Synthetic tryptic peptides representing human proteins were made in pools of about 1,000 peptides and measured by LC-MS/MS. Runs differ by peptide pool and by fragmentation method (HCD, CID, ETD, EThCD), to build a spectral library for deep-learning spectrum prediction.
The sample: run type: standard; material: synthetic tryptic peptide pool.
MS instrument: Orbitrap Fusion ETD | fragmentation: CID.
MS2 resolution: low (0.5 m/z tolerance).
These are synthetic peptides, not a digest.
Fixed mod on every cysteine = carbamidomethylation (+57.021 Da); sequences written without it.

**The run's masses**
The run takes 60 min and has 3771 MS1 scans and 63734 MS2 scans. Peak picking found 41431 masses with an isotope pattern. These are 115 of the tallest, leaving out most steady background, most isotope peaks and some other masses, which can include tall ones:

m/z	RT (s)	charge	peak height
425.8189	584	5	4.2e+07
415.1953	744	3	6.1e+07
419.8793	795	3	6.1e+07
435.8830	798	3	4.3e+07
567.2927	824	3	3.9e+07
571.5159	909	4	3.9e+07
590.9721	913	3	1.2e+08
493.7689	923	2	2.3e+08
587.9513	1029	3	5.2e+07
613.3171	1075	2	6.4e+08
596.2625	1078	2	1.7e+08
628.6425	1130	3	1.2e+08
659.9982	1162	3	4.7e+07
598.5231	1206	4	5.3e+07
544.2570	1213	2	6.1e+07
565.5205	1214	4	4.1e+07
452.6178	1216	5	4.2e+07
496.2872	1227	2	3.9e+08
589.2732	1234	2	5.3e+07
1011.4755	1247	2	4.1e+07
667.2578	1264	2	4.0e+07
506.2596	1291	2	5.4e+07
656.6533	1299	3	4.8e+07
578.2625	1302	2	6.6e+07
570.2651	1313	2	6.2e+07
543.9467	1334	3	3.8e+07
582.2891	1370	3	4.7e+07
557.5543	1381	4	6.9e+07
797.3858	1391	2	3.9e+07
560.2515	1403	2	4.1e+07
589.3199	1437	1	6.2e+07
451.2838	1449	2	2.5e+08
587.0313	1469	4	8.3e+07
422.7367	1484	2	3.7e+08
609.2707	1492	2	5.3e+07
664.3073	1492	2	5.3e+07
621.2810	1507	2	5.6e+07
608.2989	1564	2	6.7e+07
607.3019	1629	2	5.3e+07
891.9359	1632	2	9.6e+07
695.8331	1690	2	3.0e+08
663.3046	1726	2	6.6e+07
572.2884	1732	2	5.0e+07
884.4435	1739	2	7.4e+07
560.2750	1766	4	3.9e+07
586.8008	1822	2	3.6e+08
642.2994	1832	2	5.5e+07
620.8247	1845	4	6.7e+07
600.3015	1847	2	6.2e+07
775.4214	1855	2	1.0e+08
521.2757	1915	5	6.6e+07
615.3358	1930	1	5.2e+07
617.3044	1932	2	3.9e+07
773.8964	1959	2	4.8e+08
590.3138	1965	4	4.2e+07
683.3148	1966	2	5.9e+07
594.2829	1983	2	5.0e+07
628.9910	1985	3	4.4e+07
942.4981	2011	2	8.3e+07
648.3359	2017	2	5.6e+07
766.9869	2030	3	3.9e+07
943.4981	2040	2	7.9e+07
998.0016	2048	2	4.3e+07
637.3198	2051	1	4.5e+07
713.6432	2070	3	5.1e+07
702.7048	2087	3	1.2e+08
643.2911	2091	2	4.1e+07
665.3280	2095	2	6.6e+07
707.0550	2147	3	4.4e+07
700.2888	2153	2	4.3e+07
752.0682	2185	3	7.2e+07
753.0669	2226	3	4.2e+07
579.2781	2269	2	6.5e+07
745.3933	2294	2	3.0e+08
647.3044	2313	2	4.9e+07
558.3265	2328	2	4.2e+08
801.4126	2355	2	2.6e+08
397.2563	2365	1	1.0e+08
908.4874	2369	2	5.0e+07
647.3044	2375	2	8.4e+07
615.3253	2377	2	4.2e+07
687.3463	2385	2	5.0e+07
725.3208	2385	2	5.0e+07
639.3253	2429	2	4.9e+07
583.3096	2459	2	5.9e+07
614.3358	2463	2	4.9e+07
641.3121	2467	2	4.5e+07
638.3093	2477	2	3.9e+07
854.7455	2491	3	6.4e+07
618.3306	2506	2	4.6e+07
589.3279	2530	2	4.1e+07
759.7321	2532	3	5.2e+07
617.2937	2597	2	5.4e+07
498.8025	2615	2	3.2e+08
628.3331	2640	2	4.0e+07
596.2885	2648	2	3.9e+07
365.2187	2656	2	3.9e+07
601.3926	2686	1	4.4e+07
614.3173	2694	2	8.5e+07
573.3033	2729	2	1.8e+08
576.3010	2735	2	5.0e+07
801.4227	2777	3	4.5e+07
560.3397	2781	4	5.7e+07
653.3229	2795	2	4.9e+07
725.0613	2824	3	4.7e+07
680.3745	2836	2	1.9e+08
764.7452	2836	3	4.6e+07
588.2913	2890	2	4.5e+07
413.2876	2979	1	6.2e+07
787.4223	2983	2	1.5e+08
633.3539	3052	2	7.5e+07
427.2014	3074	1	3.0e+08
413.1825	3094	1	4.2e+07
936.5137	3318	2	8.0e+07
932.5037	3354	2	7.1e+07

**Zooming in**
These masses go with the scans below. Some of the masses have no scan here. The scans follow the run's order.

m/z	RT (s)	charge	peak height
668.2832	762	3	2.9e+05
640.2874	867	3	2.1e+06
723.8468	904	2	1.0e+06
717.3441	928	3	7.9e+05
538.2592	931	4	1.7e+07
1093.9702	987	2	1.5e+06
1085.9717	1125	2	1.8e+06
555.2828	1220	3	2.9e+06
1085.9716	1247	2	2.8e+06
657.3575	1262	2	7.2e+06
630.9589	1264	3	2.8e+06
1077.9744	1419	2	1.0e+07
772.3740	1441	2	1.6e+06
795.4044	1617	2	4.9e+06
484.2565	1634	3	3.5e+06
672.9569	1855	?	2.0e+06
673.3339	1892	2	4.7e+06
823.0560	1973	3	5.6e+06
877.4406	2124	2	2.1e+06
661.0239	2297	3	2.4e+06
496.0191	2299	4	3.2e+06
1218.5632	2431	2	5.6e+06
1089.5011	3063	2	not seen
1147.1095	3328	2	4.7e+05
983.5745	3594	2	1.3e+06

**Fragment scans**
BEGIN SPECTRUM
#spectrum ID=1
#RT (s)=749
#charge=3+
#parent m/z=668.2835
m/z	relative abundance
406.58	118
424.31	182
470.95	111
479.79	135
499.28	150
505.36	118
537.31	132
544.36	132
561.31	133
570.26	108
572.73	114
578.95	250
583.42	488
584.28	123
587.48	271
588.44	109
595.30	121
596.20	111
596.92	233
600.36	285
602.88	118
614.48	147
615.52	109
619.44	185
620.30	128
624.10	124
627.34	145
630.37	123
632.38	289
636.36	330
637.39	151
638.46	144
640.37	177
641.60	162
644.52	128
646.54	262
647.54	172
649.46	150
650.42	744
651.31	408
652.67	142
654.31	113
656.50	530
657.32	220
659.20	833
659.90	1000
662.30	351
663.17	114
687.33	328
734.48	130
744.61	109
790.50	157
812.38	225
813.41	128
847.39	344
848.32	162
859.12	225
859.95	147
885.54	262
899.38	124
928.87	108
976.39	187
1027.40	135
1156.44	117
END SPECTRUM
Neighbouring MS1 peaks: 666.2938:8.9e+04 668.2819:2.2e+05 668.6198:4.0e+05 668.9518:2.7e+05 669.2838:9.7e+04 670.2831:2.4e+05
Annotation:
  499.28 y5
  600.36 y6
  687.33 y7
  847.39 y8
  424.31 y8^2
  812.38 b7
  1156.44 b10
  578.95 b10^2
  659.20 b11^2
  885.54 b16^2
  928.87 b17^2
  662.30 p-H2O^3
  813.41 b7 13C
  848.32 y8 13C
Sequence: AHLCDSQETNCSTAGHSK, 99%

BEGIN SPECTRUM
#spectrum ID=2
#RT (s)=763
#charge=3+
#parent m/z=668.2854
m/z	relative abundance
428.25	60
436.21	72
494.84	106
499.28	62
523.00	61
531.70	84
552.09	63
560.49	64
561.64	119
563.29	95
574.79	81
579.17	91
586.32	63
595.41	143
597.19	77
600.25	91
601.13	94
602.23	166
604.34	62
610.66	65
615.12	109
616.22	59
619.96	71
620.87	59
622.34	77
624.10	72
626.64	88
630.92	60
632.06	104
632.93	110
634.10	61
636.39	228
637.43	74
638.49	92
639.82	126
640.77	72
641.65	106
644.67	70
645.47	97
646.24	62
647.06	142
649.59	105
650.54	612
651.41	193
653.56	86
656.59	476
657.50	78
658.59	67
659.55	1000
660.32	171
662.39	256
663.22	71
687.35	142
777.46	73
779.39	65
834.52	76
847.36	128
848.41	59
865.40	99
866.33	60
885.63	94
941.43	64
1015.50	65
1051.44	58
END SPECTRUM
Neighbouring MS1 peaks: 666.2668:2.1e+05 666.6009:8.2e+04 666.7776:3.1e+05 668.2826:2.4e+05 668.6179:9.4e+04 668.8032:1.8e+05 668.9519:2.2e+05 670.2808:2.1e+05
Same precursor as scan 1 and at about the same time. Shared peaks include scan 1's b16^2, y5, y6, y7 and y8.
Annotation:
  428.25 y4
  499.28 y5
  600.25 y6
  687.35 y7
  847.36 y8
  531.70 y10^2
  597.19 b5
  941.43 b8
  885.63 b16^2
  579.17 b5-H2O or b10^2
  662.39 p-H2O^3
  848.41 y8 13C
Sequence: AHLCDSQETNCSTAGHSK, 99%

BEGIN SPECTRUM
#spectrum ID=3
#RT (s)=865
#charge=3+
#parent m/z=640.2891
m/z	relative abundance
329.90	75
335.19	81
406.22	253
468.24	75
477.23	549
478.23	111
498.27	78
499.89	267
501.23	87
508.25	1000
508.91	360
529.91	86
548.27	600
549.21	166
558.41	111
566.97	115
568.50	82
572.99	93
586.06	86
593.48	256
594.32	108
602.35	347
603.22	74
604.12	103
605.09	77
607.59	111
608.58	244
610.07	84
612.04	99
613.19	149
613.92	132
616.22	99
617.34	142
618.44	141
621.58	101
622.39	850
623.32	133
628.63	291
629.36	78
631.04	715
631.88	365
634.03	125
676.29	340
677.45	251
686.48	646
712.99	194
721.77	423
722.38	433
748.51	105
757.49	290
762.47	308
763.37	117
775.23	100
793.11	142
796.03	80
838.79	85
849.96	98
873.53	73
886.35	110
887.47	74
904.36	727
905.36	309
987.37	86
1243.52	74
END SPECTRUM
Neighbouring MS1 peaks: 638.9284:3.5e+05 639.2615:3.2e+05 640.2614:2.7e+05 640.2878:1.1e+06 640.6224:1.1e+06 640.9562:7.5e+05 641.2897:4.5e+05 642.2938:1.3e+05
Annotation:
  335.19 y2
  406.22 y3
  477.23 y4
  548.27 y5
  676.29 y6
  508.25 y10^2
  572.99 y11^2
  616.22 y12^2
  849.96 y17^2
  566.97 y17^3
  586.06 y18^3
  617.34 b6
  775.23 b8
  904.36 b9
  501.23 b10^2
  529.91 b11^2
  558.41 b12^2
  1243.52 b13
  622.39 b13^2
  686.48 b14^2
  721.77 b15^2
  757.49 b16^2
  793.11 b17^2
  886.35 b9-H2O
  712.99 b15-H2O^2
  748.51 b16-H2O^2
  478.23 y4 13C
  549.21 y5 13C
  887.47 b9-H2O 13C
  905.36 b9 13C
Sequence: YGSTAHASEPGGQQAAACR, 99%

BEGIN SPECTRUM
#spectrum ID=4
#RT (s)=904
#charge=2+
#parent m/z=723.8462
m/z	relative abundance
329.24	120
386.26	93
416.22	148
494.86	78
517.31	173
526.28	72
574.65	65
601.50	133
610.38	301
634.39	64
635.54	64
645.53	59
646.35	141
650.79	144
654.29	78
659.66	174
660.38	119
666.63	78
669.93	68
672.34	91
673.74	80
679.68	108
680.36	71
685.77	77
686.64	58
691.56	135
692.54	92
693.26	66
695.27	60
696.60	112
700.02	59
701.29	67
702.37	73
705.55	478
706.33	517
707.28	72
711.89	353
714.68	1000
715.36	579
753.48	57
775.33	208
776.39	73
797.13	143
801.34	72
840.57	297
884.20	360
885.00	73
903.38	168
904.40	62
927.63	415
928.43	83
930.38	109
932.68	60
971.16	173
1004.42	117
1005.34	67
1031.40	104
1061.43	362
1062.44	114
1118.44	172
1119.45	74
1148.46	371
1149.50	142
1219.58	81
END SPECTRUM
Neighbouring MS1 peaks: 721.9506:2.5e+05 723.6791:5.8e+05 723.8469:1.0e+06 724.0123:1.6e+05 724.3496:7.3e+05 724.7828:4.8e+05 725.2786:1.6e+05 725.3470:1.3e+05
Annotation:
  329.24 y3
  416.22 y4
  517.31 y5
  646.35 y6
  775.33 y7
  903.38 y8
  1004.42 y9
  1061.43 y10
  1148.46 y11
  574.65 y11^2
  1219.58 y12
  610.38 y12^2
  695.27 y14^2
  386.26 b5
  672.34 b8
  801.34 b9
  930.38 b10
  1031.40 b11
  1118.44 b12
  650.79 y13-H2O^2
  526.28 b7-H2O
  654.29 b8-H2O
  714.68 p-H2O^2
  776.39 y7 13C
  904.40 y8 13C
  1005.34 y9 13C
  1062.44 y10 13C
  1119.45 b12 13C
  1149.50 y11 13C
Sequence: GAVASGTQEETSGPR, 99%

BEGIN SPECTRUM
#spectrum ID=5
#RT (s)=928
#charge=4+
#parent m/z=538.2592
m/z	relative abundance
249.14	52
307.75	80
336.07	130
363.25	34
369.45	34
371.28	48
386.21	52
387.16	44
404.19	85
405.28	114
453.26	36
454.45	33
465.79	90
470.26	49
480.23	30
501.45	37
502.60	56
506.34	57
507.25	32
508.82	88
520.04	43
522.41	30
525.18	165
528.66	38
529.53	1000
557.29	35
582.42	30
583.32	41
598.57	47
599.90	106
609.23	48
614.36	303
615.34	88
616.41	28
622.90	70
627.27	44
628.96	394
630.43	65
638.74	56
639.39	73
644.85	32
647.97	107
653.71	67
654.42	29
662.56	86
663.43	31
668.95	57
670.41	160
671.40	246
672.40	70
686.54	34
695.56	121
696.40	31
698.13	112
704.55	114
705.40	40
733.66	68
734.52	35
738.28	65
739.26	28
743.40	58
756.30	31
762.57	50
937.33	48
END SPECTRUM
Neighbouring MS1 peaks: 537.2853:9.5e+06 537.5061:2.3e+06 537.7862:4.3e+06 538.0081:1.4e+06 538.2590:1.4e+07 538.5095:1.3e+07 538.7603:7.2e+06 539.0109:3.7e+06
Annotation:
  371.28 y3
  557.29 y5
  614.36 y6
  743.40 y7
  662.56 y12^2
  698.13 y13^2
  465.79 y13^3
  762.57 y14^2
  508.82 y14^3
  599.90 y17^3
  628.96 y18^3
  627.27 b6
  756.30 b7
  647.97 b12^2
  704.55 b13^2
  525.18 y10-H2O^2
  249.14 b2-H2O
  336.07 b3-H2O
  480.23 b5-H2O
  609.23 b6-H2O
  738.28 b7-H2O
  937.33 b9-H2O
  695.56 b13-H2O^2
  615.34 y6 13C
  739.26 b7-H2O 13C
Sequence: EHSGSEEAQKPNLEGSVSHK, 99%

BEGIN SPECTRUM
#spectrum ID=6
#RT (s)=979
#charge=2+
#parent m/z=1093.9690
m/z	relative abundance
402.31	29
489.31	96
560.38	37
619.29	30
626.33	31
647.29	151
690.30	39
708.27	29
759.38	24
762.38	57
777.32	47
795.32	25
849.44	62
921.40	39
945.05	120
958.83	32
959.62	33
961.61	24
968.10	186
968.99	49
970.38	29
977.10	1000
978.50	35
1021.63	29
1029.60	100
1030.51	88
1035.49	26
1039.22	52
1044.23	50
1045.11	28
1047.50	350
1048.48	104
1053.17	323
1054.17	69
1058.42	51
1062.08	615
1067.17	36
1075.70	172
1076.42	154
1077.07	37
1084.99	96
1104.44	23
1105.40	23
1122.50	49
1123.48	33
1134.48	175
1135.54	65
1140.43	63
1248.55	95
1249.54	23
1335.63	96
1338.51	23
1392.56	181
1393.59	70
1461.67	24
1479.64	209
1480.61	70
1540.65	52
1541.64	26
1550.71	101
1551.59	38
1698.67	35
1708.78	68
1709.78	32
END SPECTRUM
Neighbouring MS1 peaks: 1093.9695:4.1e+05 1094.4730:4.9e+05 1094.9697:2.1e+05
Annotation:
  402.31 y3
  489.31 y4
  560.38 y5
  647.29 y6
  762.38 y7
  849.44 y8
  1047.50 y10
  1134.48 y11
  1248.55 y12
  1335.63 y13
  1392.56 y14
  1479.64 y15
  1550.71 y16
  1708.78 y18
  977.10 y20^2
  708.27 b7
  795.32 b8
  1140.43 b12
  1338.51 b14
  1540.65 b16
  1698.67 b18
  1029.60 y10-H2O
  1461.67 y15-H2O
  968.10 y20-H2O^2
  619.29 b6-H2O
  690.30 b7-H2O
  777.32 b8-H2O
  921.40 b10-H2O
  1035.49 b11-H2O
  1122.50 b12-H2O
  1084.99 p-H2O^2
  1048.48 y10 13C
  1135.54 y11 13C
  1249.54 y12 13C
  1393.59 y14 13C
  1480.61 y15 13C
  1541.64 b16 13C
  1551.59 y16 13C
  1709.78 y18 13C
Sequence: M(ox)SPM(ox)GTASGSNSPTSDSASVQR, 99%

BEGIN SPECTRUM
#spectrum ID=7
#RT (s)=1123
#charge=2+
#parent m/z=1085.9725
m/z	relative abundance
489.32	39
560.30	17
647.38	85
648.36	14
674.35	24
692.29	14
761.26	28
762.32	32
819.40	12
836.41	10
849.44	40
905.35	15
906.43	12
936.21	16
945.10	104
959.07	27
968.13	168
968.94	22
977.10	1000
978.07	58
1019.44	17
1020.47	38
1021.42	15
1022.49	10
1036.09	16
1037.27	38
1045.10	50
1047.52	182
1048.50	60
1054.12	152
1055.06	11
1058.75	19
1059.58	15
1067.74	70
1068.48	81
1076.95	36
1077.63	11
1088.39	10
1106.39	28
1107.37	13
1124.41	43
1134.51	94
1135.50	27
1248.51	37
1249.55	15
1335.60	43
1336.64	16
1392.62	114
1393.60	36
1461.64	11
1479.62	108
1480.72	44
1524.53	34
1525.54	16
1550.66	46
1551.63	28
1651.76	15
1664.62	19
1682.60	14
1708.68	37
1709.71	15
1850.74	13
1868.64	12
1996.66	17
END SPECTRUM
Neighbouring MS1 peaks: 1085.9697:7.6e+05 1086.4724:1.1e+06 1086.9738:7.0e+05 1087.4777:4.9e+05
Relative to scan 6, the neutral mass is about 15.99 Da lighter. The peaks in common include that scan's y11, y12, y13, y14, y15, y16, y18 and y20^2. Moved by the same mass: that scan's b7 to 692.29, b12 to 1124.41, b16 to 1524.53, b18 to 1682.60.
Annotation:
  489.32 y4
  560.30 y5
  647.38 y6
  762.32 y7
  849.44 y8
  1047.52 y10
  1134.51 y11
  1248.51 y12
  1335.60 y13
  1392.62 y14
  1479.62 y15
  1550.66 y16
  1708.68 y18
  977.10 y20^2
  692.29 b7
  1037.27 b11
  1124.41 b12
  1524.53 b16
  1682.60 b18
  1461.64 y15-H2O
  968.13 y20-H2O^2
  674.35 b7-H2O
  761.26 b8-H2O
  905.35 b10-H2O
  1106.39 b12-H2O
  1664.62 b18-H2O
  1850.74 b20-H2O
  1076.95 p-H2O^2
  648.36 y6 13C
  1048.50 y10 13C
  1135.50 y11 13C
  1249.55 y12 13C
  1336.64 y13 13C
  1393.60 y14 13C
  1480.72 y15 13C
  1525.54 b16 13C
  1551.63 y16 13C
  1709.71 y18 13C
Sequence: MSPM(ox)GTASGSNSPTSDSASVQR, 95%

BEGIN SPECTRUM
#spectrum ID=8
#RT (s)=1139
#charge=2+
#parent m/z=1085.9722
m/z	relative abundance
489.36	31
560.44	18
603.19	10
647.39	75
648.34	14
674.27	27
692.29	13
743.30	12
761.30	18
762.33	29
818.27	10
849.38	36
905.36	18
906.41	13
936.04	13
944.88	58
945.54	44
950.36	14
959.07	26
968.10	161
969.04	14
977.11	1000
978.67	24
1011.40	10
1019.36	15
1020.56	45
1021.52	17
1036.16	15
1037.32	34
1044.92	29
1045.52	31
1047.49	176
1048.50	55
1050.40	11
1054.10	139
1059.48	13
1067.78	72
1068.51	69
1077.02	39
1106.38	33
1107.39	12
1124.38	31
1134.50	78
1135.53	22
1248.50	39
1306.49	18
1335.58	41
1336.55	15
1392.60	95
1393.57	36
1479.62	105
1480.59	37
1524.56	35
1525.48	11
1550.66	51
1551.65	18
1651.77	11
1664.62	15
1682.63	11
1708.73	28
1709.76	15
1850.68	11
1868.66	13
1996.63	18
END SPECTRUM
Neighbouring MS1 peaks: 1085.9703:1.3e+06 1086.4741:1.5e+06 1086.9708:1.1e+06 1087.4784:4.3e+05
The same precursor as scan 7 and at about the same time. The peaks in common include that scan's y11, y12, y13, y14, y15, y16, y18 and y20^2.
Annotation:
  489.36 y4
  647.39 y6
  762.33 y7
  849.38 y8
  1047.49 y10
  1134.50 y11
  1248.50 y12
  1335.58 y13
  1392.60 y14
  1479.62 y15
  1550.66 y16
  1708.73 y18
  977.11 y20^2
  1020.56 y21^2
  1037.32 b11
  1124.38 b12
  1524.56 b16
  1682.63 b18
  968.10 y20-H2O^2
  603.19 b6-H2O
  674.27 b7-H2O
  761.30 b8-H2O
  818.27 b9-H2O
  905.36 b10-H2O
  1019.36 b11-H2O
  1106.38 b12-H2O
  1664.62 b18-H2O
  1850.68 b20-H2O
  1077.02 p-H2O^2
  648.34 y6 13C
  906.41 b10-H2O 13C
  1048.50 y10 13C
  1135.53 y11 13C
  1336.55 y13 13C
  1393.57 y14 13C
  1480.59 y15 13C
  1525.48 b16 13C
  1551.65 y16 13C
  1709.76 y18 13C
Sequence: MSPM(ox)GTASGSNSPTSDSASVQR, 98%

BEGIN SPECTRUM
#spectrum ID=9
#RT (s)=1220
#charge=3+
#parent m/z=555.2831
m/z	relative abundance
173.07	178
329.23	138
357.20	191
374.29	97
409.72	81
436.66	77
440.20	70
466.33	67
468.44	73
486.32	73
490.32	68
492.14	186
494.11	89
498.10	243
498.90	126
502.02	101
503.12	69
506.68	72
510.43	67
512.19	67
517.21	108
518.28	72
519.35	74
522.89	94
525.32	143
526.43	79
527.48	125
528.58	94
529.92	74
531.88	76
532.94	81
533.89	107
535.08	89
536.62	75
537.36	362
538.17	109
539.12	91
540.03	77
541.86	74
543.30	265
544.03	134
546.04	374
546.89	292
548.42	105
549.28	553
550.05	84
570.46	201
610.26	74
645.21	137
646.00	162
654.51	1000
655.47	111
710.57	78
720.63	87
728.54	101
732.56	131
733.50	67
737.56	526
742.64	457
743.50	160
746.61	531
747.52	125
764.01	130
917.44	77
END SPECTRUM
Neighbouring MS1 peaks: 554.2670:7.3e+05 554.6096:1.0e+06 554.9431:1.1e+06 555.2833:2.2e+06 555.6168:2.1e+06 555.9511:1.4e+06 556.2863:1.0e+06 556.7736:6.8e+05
Annotation:
  173.07 y2
  357.20 y4
  525.32 y6
  917.44 y10
  720.63 y15^2
  764.01 y16^2
  610.26 b6
  374.29 b7^2
  409.72 b8^2
  466.33 b9^2
  502.02 b10^2
  570.46 b11^2
  654.51 b13^2
  746.61 b15^2
  737.56 b15-H2O^2
  549.28 p-H2O^3
Sequence: HSASNLHALAHPAPSPG, 99%

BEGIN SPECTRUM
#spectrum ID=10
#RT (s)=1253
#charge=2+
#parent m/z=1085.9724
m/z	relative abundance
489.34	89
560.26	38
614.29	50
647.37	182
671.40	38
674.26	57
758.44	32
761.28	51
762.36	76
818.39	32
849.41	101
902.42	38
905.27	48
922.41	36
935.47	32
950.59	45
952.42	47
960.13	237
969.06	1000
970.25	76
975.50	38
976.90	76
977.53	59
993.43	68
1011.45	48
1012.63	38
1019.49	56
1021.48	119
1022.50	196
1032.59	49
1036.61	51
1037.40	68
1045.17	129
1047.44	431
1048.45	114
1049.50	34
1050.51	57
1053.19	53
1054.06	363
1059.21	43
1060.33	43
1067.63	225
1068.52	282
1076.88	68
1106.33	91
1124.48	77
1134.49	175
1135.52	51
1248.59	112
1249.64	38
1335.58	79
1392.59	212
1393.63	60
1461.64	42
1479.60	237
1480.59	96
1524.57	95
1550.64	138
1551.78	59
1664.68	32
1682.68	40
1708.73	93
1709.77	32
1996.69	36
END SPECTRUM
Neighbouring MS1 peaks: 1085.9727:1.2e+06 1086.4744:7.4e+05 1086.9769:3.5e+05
The same precursor as scan 7, but 2 min later. A modification may sit on another residue here, which would move the fragments between the two sites. The peaks in common include that scan's y10, y11, y12, y13, y14, y15, y16 and y18.
Annotation:
  489.34 y4
  560.26 y5
  647.37 y6
  762.36 y7
  849.41 y8
  950.59 y9
  1047.44 y10
  1134.49 y11
  1248.59 y12
  1335.58 y13
  1392.59 y14
  1479.60 y15
  1550.64 y16
  1708.73 y18
  969.06 y20^2
  1037.40 b11
  1124.48 b12
  1524.57 b16
  1682.68 b18
  1996.69 b21
  1461.64 y15-H2O
  960.13 y20-H2O^2
  674.26 b7-H2O
  761.28 b8-H2O
  818.39 b9-H2O
  905.27 b10-H2O
  1019.49 b11-H2O
  1106.33 b12-H2O
  1664.68 b18-H2O
  1048.45 y10 13C
  1135.52 y11 13C
  1249.64 y12 13C
  1393.63 y14 13C
  1480.59 y15 13C
  1551.78 y16 13C
  1709.77 y18 13C
Sequence: M(ox)SPMGTASGSNSPTSDSASVQR, 70%; MSPM(ox)GTASGSNSPTSDSASVQR, 30%
The peaks do not settle the modification site.

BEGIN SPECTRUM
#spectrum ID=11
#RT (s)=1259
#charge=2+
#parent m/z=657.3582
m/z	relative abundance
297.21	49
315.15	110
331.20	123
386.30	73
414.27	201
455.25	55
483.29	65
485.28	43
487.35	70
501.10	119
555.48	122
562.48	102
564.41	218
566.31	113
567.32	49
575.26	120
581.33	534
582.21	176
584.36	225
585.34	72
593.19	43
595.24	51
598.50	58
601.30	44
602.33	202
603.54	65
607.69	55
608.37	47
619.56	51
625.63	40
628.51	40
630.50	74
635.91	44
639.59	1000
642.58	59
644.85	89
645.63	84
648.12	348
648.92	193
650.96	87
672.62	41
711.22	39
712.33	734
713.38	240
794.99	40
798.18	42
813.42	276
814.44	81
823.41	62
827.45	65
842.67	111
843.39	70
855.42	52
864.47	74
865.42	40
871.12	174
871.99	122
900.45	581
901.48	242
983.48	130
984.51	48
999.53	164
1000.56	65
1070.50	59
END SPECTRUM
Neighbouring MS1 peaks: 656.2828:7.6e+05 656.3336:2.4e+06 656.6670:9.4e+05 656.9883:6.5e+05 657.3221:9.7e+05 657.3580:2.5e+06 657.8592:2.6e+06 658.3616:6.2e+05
Annotation:
  331.20 y3
  487.35 y5
  712.33 y8
  813.42 y9
  900.45 y10
  999.53 y11
  564.41 y12^2
  315.15 b3
  414.27 b4
  501.10 b5
  602.33 b6
  827.45 b9
  983.48 b11
  1070.50 b12
  297.21 b3-H2O
  483.29 b5-H2O
  584.36 b6-H2O
  386.30 a4
  648.12 p-H2O^2
  713.38 y8 13C
  814.44 y9 13C
  901.48 y10 13C
  984.51 b11 13C
  1000.56 y11 13C
Sequence: VSQVSTPGAGVSPK, 99%

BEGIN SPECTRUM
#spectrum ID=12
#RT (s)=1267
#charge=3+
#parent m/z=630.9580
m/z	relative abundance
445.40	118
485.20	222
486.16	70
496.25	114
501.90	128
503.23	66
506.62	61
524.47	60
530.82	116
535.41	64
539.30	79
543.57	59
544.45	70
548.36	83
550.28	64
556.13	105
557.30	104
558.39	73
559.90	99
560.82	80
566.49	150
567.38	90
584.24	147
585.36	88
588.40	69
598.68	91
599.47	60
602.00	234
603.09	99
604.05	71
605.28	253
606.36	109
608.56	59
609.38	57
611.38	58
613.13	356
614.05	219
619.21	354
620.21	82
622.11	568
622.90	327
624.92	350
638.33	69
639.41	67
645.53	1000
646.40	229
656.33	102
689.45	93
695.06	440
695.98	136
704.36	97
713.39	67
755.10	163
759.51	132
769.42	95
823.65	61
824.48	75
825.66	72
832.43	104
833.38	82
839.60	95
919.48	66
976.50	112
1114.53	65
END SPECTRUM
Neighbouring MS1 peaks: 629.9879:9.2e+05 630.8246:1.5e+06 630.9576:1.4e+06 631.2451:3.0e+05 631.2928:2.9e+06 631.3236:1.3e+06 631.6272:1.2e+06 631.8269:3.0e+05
Annotation:
  496.25 y4
  832.43 y7
  566.49 y10^2
  645.53 y12^2
  759.51 y14^2
  503.23 b4
  598.68 b11^2
  445.40 y8^2 or b8^2
  501.90 y9^2 or b9^2
  602.00 y11^2 or b5
  695.06 y6 or y13^2
  624.92 p-H2O^3
Sequence: EDEEVSAELGHQAPSHR, 99%

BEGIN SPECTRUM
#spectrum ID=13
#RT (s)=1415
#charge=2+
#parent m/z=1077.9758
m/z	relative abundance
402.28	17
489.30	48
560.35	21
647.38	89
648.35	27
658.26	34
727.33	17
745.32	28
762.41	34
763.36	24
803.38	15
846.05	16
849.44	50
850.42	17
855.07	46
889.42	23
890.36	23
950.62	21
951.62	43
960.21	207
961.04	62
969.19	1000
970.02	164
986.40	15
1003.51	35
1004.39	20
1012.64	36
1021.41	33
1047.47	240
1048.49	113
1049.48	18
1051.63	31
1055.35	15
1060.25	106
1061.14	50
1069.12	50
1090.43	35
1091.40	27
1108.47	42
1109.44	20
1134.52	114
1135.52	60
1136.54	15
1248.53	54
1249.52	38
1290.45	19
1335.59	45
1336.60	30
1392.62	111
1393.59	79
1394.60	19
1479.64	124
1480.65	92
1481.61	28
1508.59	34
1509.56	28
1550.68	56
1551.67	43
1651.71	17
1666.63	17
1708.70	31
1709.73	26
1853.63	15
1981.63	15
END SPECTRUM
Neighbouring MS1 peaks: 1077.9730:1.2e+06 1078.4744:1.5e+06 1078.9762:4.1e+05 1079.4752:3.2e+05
Relative to scan 8, this peptide measures about 15.99 Da lighter. Recurring here: scan 8's y10, y11, y12, y13, y14, y15, y16 and y18. Moved by the same mass, divided by the ion's charge: that scan's b11 to 1021.41, b12 to 1108.47, b16 to 1508.59, b18 to 1666.63, y20^2 to 969.19.
Annotation:
  402.28 y3
  489.30 y4
  560.35 y5
  647.38 y6
  762.41 y7
  849.44 y8
  950.62 y9
  1047.47 y10
  1134.52 y11
  1248.53 y12
  1335.59 y13
  1392.62 y14
  1479.64 y15
  1550.68 y16
  1708.70 y18
  855.07 y18^2
  969.19 y20^2
  1012.64 y21^2
  1021.41 b11
  1108.47 b12
  1393.59 b15
  1508.59 b16
  1666.63 b18
  960.21 y20-H2O^2
  658.26 b7-H2O
  889.42 b10-H2O
  1090.43 b12-H2O
  1069.12 p-H2O^2
  850.42 y8 13C
  1048.49 y10 13C
  1109.44 b12 13C
  1135.52 y11 13C
  1249.52 y12 13C
  1336.60 y13 13C
  1394.60 b15 13C
  1480.65 y15 13C
  1509.56 b16 13C
  1551.67 y16 13C
  1709.73 y18 13C
Sequence: MSPMGTASGSNSPTSDSASVQR, 99%

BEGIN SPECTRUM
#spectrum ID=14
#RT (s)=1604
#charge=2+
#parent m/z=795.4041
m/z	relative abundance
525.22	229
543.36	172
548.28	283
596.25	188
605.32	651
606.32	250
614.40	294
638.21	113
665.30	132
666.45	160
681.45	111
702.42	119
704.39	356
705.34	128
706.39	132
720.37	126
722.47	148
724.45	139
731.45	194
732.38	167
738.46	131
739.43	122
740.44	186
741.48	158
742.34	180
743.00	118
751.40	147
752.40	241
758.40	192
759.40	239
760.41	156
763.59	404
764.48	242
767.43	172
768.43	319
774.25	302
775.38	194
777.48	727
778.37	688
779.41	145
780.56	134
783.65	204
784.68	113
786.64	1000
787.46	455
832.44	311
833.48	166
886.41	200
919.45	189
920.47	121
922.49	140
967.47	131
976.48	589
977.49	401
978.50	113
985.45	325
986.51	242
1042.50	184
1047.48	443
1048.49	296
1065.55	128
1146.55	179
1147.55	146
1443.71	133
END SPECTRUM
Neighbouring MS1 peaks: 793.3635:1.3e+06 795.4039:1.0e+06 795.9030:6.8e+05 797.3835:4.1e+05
Annotation:
  548.28 y5
  605.32 y6
  704.39 y7
  775.38 y8
  832.44 y9
  919.45 y10
  976.48 y11
  1047.48 y12
  1146.55 y13
  543.36 b6
  614.40 b7
  758.40 b9
  886.41 b11
  985.45 b12
  1042.50 b13
  1443.71 b17
  525.22 b6-H2O
  596.25 b7-H2O
  740.44 b9-H2O
  967.47 b12-H2O
  786.64 p-H2O^2
  606.32 y6 13C
  705.34 y7 13C
  833.48 y9 13C
  920.47 y10 13C
  977.49 y11 13C
  986.51 b12 13C
  1048.49 y12 13C
  1147.55 y13 13C
Sequence: AEATAVAGSGAVGGCLAK, 99%

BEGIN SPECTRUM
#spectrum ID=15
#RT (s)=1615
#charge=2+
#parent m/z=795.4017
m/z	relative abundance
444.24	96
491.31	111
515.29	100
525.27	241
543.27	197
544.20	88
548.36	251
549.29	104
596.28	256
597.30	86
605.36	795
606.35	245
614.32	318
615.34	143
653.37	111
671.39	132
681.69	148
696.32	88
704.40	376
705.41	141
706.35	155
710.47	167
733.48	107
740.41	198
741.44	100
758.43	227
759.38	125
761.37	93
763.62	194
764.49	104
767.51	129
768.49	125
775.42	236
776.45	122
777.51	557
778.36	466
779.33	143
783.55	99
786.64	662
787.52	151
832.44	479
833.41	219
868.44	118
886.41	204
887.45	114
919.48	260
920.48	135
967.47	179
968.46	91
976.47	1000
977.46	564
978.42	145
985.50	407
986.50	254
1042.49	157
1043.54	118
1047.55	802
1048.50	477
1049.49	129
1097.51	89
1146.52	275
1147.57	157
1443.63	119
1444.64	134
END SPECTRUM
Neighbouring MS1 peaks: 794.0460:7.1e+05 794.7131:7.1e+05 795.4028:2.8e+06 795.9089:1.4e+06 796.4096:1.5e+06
The same precursor as scan 14 and at about the same time. Shared peaks include that scan's y6, y7, y8, y9, y10, y11, y12 and y13.
Annotation:
  491.31 y4
  548.36 y5
  605.36 y6
  704.40 y7
  775.42 y8
  832.44 y9
  919.48 y10
  976.47 y11
  1047.55 y12
  1146.52 y13
  444.24 b5
  543.27 b6
  614.32 b7
  671.39 b8
  758.43 b9
  886.41 b11
  985.50 b12
  1042.49 b13
  1443.63 b17
  525.27 b6-H2O
  596.28 b7-H2O
  653.37 b8-H2O
  740.41 b9-H2O
  868.44 b11-H2O
  967.47 b12-H2O
  515.29 a6
  786.64 p-H2O^2
  544.20 b6 13C
  549.29 y5 13C
  597.30 b7-H2O 13C
  606.35 y6 13C
  615.34 b7 13C
  705.41 y7 13C
  741.44 b9-H2O 13C
  759.38 b9 13C
  776.45 y8 13C
  833.41 y9 13C
  887.45 b11 13C
  920.48 y10 13C
  968.46 b12-H2O 13C
  977.46 y11 13C
  986.50 b12 13C
  1043.54 b13 13C
  1048.50 y12 13C
  1147.57 y13 13C
  1444.64 b17 13C
Sequence: AEATAVAGSGAVGGCLAK, 99%

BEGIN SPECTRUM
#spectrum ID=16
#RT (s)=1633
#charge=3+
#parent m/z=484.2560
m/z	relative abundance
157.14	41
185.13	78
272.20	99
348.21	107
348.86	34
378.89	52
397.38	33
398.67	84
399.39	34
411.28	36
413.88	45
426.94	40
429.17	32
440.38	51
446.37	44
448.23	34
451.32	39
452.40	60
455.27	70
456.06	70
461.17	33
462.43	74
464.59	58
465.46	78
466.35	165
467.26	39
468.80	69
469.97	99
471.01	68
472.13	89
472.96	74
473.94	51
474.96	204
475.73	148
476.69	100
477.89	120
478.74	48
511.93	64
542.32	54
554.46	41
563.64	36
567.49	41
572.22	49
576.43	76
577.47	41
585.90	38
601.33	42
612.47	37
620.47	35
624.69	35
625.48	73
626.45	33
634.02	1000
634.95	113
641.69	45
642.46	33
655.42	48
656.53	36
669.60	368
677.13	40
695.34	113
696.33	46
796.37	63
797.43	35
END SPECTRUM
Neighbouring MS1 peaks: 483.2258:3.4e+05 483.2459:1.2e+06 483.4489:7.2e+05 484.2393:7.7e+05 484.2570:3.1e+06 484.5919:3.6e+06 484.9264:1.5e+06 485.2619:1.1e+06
Annotation:
  469.97 y4
  695.34 y6
  348.21 y6^2
  796.37 y7
  398.67 y7^2
  634.02 y11^2
  669.60 y12^2
  185.13 b2
  429.17 b4
  542.32 b5
  655.42 b6
  157.14 a2
  272.20 a3
  696.33 y6 13C
  797.43 y7 13C
Sequence: LADELITPQGHEK, 99%

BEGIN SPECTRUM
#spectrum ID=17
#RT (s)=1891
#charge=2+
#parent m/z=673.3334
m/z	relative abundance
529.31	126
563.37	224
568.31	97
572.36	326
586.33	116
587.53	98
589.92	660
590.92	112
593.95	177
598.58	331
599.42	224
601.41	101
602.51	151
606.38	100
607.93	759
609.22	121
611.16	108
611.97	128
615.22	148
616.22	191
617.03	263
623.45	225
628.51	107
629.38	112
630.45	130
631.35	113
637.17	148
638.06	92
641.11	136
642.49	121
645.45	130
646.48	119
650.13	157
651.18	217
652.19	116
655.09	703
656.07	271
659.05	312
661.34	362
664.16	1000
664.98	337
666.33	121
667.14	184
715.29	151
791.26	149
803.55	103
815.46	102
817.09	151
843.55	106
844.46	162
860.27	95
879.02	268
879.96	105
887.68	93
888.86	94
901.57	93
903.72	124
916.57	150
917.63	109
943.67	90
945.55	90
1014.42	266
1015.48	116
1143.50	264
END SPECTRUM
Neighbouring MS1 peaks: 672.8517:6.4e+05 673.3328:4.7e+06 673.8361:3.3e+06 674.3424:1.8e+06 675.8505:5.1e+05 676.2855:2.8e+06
Annotation:
  945.55 y9
  529.31 b6
  586.33 b7
  715.29 b8
  1014.42 b11
  1143.50 b12
  572.36 b12^2
  607.93 b13^2
  664.16 p-H2O^2
  1015.48 b11 13C
Sequence: GKGASQGEEGLEAL, 99%

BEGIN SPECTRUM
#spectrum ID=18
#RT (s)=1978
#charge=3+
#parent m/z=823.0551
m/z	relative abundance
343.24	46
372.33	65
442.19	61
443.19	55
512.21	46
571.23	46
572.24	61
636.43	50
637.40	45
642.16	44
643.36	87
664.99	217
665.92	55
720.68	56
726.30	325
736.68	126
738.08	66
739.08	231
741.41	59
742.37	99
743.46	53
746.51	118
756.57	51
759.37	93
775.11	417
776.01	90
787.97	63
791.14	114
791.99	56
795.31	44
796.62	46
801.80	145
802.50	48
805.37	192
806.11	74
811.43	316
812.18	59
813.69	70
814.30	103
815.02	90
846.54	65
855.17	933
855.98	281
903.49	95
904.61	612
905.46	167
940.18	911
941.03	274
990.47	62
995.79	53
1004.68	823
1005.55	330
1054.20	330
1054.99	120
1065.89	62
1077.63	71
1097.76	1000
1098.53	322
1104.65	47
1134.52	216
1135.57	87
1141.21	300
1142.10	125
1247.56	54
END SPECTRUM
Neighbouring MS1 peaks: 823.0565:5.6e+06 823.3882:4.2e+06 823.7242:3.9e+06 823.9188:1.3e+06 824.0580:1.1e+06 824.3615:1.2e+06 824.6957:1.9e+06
Annotation:
  372.33 y6^2
  636.43 y11^2
  664.99 y12^2
  746.51 y13^2
  775.11 y14^2
  855.17 y15^2
  904.61 y16^2
  940.18 y17^2
  1004.68 y18^2
  1054.20 y19^2
  1097.76 y20^2
  1141.21 y21^2
  759.37 b7
  442.19 b4-H2O
  571.23 b5-H2O
  741.41 b7-H2O
Sequence: WSSVEAVCGYGSQEALPM(ox)RPAR, 99%

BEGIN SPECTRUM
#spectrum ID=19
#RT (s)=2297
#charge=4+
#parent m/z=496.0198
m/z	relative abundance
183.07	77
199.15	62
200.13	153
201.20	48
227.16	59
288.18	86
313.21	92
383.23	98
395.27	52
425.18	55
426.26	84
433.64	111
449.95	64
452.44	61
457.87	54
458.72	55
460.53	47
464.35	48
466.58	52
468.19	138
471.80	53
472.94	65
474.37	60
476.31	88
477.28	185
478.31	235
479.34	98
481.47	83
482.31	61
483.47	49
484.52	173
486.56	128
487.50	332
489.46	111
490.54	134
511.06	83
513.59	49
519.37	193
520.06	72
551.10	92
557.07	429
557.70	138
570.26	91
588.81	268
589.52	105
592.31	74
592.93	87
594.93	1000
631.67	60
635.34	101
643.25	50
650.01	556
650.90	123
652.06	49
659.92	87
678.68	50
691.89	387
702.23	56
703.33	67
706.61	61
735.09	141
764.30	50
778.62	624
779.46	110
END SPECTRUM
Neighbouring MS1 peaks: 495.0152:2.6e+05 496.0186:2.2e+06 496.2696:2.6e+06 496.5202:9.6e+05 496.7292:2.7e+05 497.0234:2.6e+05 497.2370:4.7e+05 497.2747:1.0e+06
Annotation:
  383.23 y3
  511.06 y9^2
  592.31 y10^2
  735.09 y13^2
  490.54 y13^3
  778.62 y14^2
  519.37 y14^3
  557.07 y15^3
  594.93 y16^3
  200.13 b2
  313.21 b3
  426.26 b4
  570.26 b6
  481.47 b9^2
  650.01 y11^2 or b12^2
Sequence: AQLLSGLDYLHSNSVVHK, 99%

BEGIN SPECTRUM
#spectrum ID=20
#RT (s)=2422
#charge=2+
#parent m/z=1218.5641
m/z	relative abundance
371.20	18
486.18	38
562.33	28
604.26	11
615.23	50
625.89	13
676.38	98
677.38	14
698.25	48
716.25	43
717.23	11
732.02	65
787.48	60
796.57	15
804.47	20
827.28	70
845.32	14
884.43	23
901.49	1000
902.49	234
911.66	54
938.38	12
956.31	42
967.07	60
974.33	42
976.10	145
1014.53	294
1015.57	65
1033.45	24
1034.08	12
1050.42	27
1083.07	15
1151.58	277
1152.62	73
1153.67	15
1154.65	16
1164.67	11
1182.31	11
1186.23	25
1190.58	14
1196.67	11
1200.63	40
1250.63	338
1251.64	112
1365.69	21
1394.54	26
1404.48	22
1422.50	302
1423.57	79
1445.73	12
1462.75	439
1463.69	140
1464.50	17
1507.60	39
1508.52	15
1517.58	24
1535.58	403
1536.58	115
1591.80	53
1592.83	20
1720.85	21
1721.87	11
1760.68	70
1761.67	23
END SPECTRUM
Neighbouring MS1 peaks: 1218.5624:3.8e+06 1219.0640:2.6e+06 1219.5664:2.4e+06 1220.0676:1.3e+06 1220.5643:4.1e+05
Annotation:
  676.38 y6
  804.47 y7
  901.49 y8
  1014.53 y9
  1151.58 y10
  1250.63 y11
  1365.69 y12
  1462.75 y13
  732.02 y13^2
  1591.80 y14
  1720.85 y15
  911.66 y16^2
  976.10 y17^2
  1033.45 y18^2
  486.18 b4
  615.23 b5
  716.25 b6
  974.33 b8
  1422.50 b12
  1535.58 b13
  1760.68 b15
  562.33 y5-NH3
  884.43 y8-NH3
  967.07 y17-H2O^2
  698.25 b6-H2O
  827.28 b7-H2O
  956.31 b8-H2O
  1404.48 b12-H2O
  1517.58 b13-H2O
  1394.54 a12
  1507.60 a13
  677.38 y6 13C
  717.23 b6 13C
  902.49 y8 13C
  1015.57 y9 13C
  1152.62 y10 13C
  1251.64 y11 13C
  1423.57 b12 13C
  1463.69 y13 13C
  1536.58 b13 13C
  1592.83 y14 13C
  1721.87 y15 13C
  1761.67 b15 13C
Sequence: CQ(-nh3)VDETEEPDVHLPQPYAVAR, 90%

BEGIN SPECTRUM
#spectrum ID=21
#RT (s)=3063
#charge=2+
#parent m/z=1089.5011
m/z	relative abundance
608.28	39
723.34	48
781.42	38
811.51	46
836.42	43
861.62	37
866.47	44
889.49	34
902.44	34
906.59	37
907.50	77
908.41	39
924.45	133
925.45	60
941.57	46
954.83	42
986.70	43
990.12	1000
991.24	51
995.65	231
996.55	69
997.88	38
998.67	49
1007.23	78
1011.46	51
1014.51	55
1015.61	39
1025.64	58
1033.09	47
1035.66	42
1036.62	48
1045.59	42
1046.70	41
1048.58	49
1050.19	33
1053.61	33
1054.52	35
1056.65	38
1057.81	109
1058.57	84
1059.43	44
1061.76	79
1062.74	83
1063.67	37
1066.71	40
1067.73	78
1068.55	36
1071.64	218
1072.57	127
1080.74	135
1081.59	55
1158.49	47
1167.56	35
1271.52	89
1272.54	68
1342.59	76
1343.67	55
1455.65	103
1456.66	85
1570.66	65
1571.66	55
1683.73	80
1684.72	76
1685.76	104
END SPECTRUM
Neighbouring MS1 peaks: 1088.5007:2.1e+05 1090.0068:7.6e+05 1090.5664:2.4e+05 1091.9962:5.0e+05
Annotation:
  608.28 y6
  723.34 y7
  836.42 y8
  907.50 y9
  1167.56 y11
  995.65 y19^2
  1011.46 b10
  1158.49 b11
  1271.52 b12
  1342.59 b13
  1455.65 b14
  1570.66 b15
  1683.73 b16
  1080.74 p-H2O^2
  908.41 y9 13C
  1272.54 b12 13C
  1343.67 b13 13C
  1456.66 b14 13C
  1571.66 b15 13C
  1684.72 b16 13C
Sequence: STPDGTEHGEFLALDLGGTNF, 99%

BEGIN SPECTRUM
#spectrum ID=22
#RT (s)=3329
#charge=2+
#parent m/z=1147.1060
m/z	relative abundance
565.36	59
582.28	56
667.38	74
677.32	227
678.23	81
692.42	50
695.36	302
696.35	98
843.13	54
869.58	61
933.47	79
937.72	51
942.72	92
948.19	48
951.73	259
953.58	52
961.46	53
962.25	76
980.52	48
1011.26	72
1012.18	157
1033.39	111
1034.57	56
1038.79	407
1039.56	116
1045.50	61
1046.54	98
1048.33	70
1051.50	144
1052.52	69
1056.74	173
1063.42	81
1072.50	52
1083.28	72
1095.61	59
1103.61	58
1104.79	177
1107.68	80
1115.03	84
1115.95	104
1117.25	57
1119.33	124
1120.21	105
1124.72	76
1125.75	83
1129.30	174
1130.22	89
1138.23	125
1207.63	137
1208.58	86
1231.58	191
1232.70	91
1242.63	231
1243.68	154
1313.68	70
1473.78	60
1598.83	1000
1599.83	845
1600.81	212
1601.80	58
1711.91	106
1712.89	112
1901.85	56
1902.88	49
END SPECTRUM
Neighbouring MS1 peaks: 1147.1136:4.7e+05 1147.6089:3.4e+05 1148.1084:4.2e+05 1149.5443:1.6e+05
Annotation:
  692.42 y5
  933.47 y7
  1046.54 y8
  1242.63 y10
  1313.68 y11
  1598.83 y14
  1711.91 y15
  961.46 y17^2
  1038.79 y19^2
  582.28 b6
  695.36 b7
  980.52 b10
  1051.50 b11
  1473.78 b15
  1901.85 b18
  951.73 b18^2
  1056.74 b20^2
  677.32 b7-H2O
  667.38 a7
  1138.23 p-H2O^2
  678.23 b7-H2O 13C
  696.35 b7 13C
  1052.52 b11 13C
  1243.68 y10 13C
  1599.83 y14 13C
  1712.89 y15 13C
  1902.88 b18 13C
Sequence: CGPGPLLPTSAPVLLQHYPLY, 99%

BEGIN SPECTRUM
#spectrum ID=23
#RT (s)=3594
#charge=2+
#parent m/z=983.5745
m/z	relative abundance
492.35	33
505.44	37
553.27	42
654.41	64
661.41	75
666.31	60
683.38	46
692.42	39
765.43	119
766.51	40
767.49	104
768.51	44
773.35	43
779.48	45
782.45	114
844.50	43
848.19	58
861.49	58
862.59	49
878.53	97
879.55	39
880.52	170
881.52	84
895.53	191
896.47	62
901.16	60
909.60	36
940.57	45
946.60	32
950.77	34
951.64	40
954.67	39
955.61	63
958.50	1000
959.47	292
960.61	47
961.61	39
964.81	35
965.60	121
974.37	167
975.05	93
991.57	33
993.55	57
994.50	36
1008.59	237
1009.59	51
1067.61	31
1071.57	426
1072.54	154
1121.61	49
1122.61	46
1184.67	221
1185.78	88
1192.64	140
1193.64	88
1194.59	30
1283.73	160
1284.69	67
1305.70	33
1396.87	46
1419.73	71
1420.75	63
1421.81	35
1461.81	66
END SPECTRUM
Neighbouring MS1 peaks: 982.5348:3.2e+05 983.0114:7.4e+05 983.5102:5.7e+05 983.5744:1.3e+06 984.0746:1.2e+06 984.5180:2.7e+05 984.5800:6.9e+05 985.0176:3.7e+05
Annotation:
  661.41 y5
  861.49 y7
  958.50 y8
  1071.57 y9
  1184.67 y10
  1283.73 y11
  1396.87 y12
  683.38 b6
  782.45 b7
  895.53 b8
  1008.59 b9
  1192.64 b11
  1305.70 b12
  1461.81 b13
  940.57 y8-H2O
  553.27 b5-NH3
  666.31 b6-NH3
  765.43 b7-NH3
  878.53 b8-NH3
  991.57 b9-NH3
  974.37 p-H2O^2
  766.51 b7-NH3 13C
  879.55 b8-NH3 13C
  896.47 b8 13C
  959.47 y8 13C
  1009.59 b9 13C
  1072.54 y9 13C
  1185.78 y10 13C
  1193.64 b11 13C
  1284.69 y11 13C
Sequence: QALQEIVILPSLRPELF, 99%

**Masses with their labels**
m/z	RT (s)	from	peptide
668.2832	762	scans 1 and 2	AHLCDSQETNCSTAGHSK
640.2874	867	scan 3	YGSTAHASEPGGQQAAACR
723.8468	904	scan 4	GAVASGTQEETSGPR
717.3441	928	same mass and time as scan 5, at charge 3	EHSGSEEAQKPNLEGSVSHK
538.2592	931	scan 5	EHSGSEEAQKPNLEGSVSHK
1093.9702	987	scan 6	M(ox)SPM(ox)GTASGSNSPTSDSASVQR
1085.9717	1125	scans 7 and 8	MSPM(ox)GTASGSNSPTSDSASVQR
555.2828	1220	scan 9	HSASNLHALAHPAPSPG
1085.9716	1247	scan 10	M(ox)SPMGTASGSNSPTSDSASVQR (site uncertain)
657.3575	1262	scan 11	VSQVSTPGAGVSPK
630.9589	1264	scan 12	EDEEVSAELGHQAPSHR
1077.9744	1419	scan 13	MSPMGTASGSNSPTSDSASVQR
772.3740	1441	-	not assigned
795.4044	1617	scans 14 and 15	AEATAVAGSGAVGGCLAK
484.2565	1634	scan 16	LADELITPQGHEK
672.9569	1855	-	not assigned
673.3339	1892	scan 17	GKGASQGEEGLEAL
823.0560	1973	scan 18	WSSVEAVCGYGSQEALPM(ox)RPAR
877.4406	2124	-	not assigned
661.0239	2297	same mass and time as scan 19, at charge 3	AQLLSGLDYLHSNSVVHK
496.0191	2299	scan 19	AQLLSGLDYLHSNSVVHK
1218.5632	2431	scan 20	CQ(-nh3)VDETEEPDVHLPQPYAVAR
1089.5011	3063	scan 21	STPDGTEHGEFLALDLGGTNF
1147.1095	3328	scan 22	CGPGPLLPTSAPVLLQHYPLY
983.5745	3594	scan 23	QALQEIVILPSLRPELF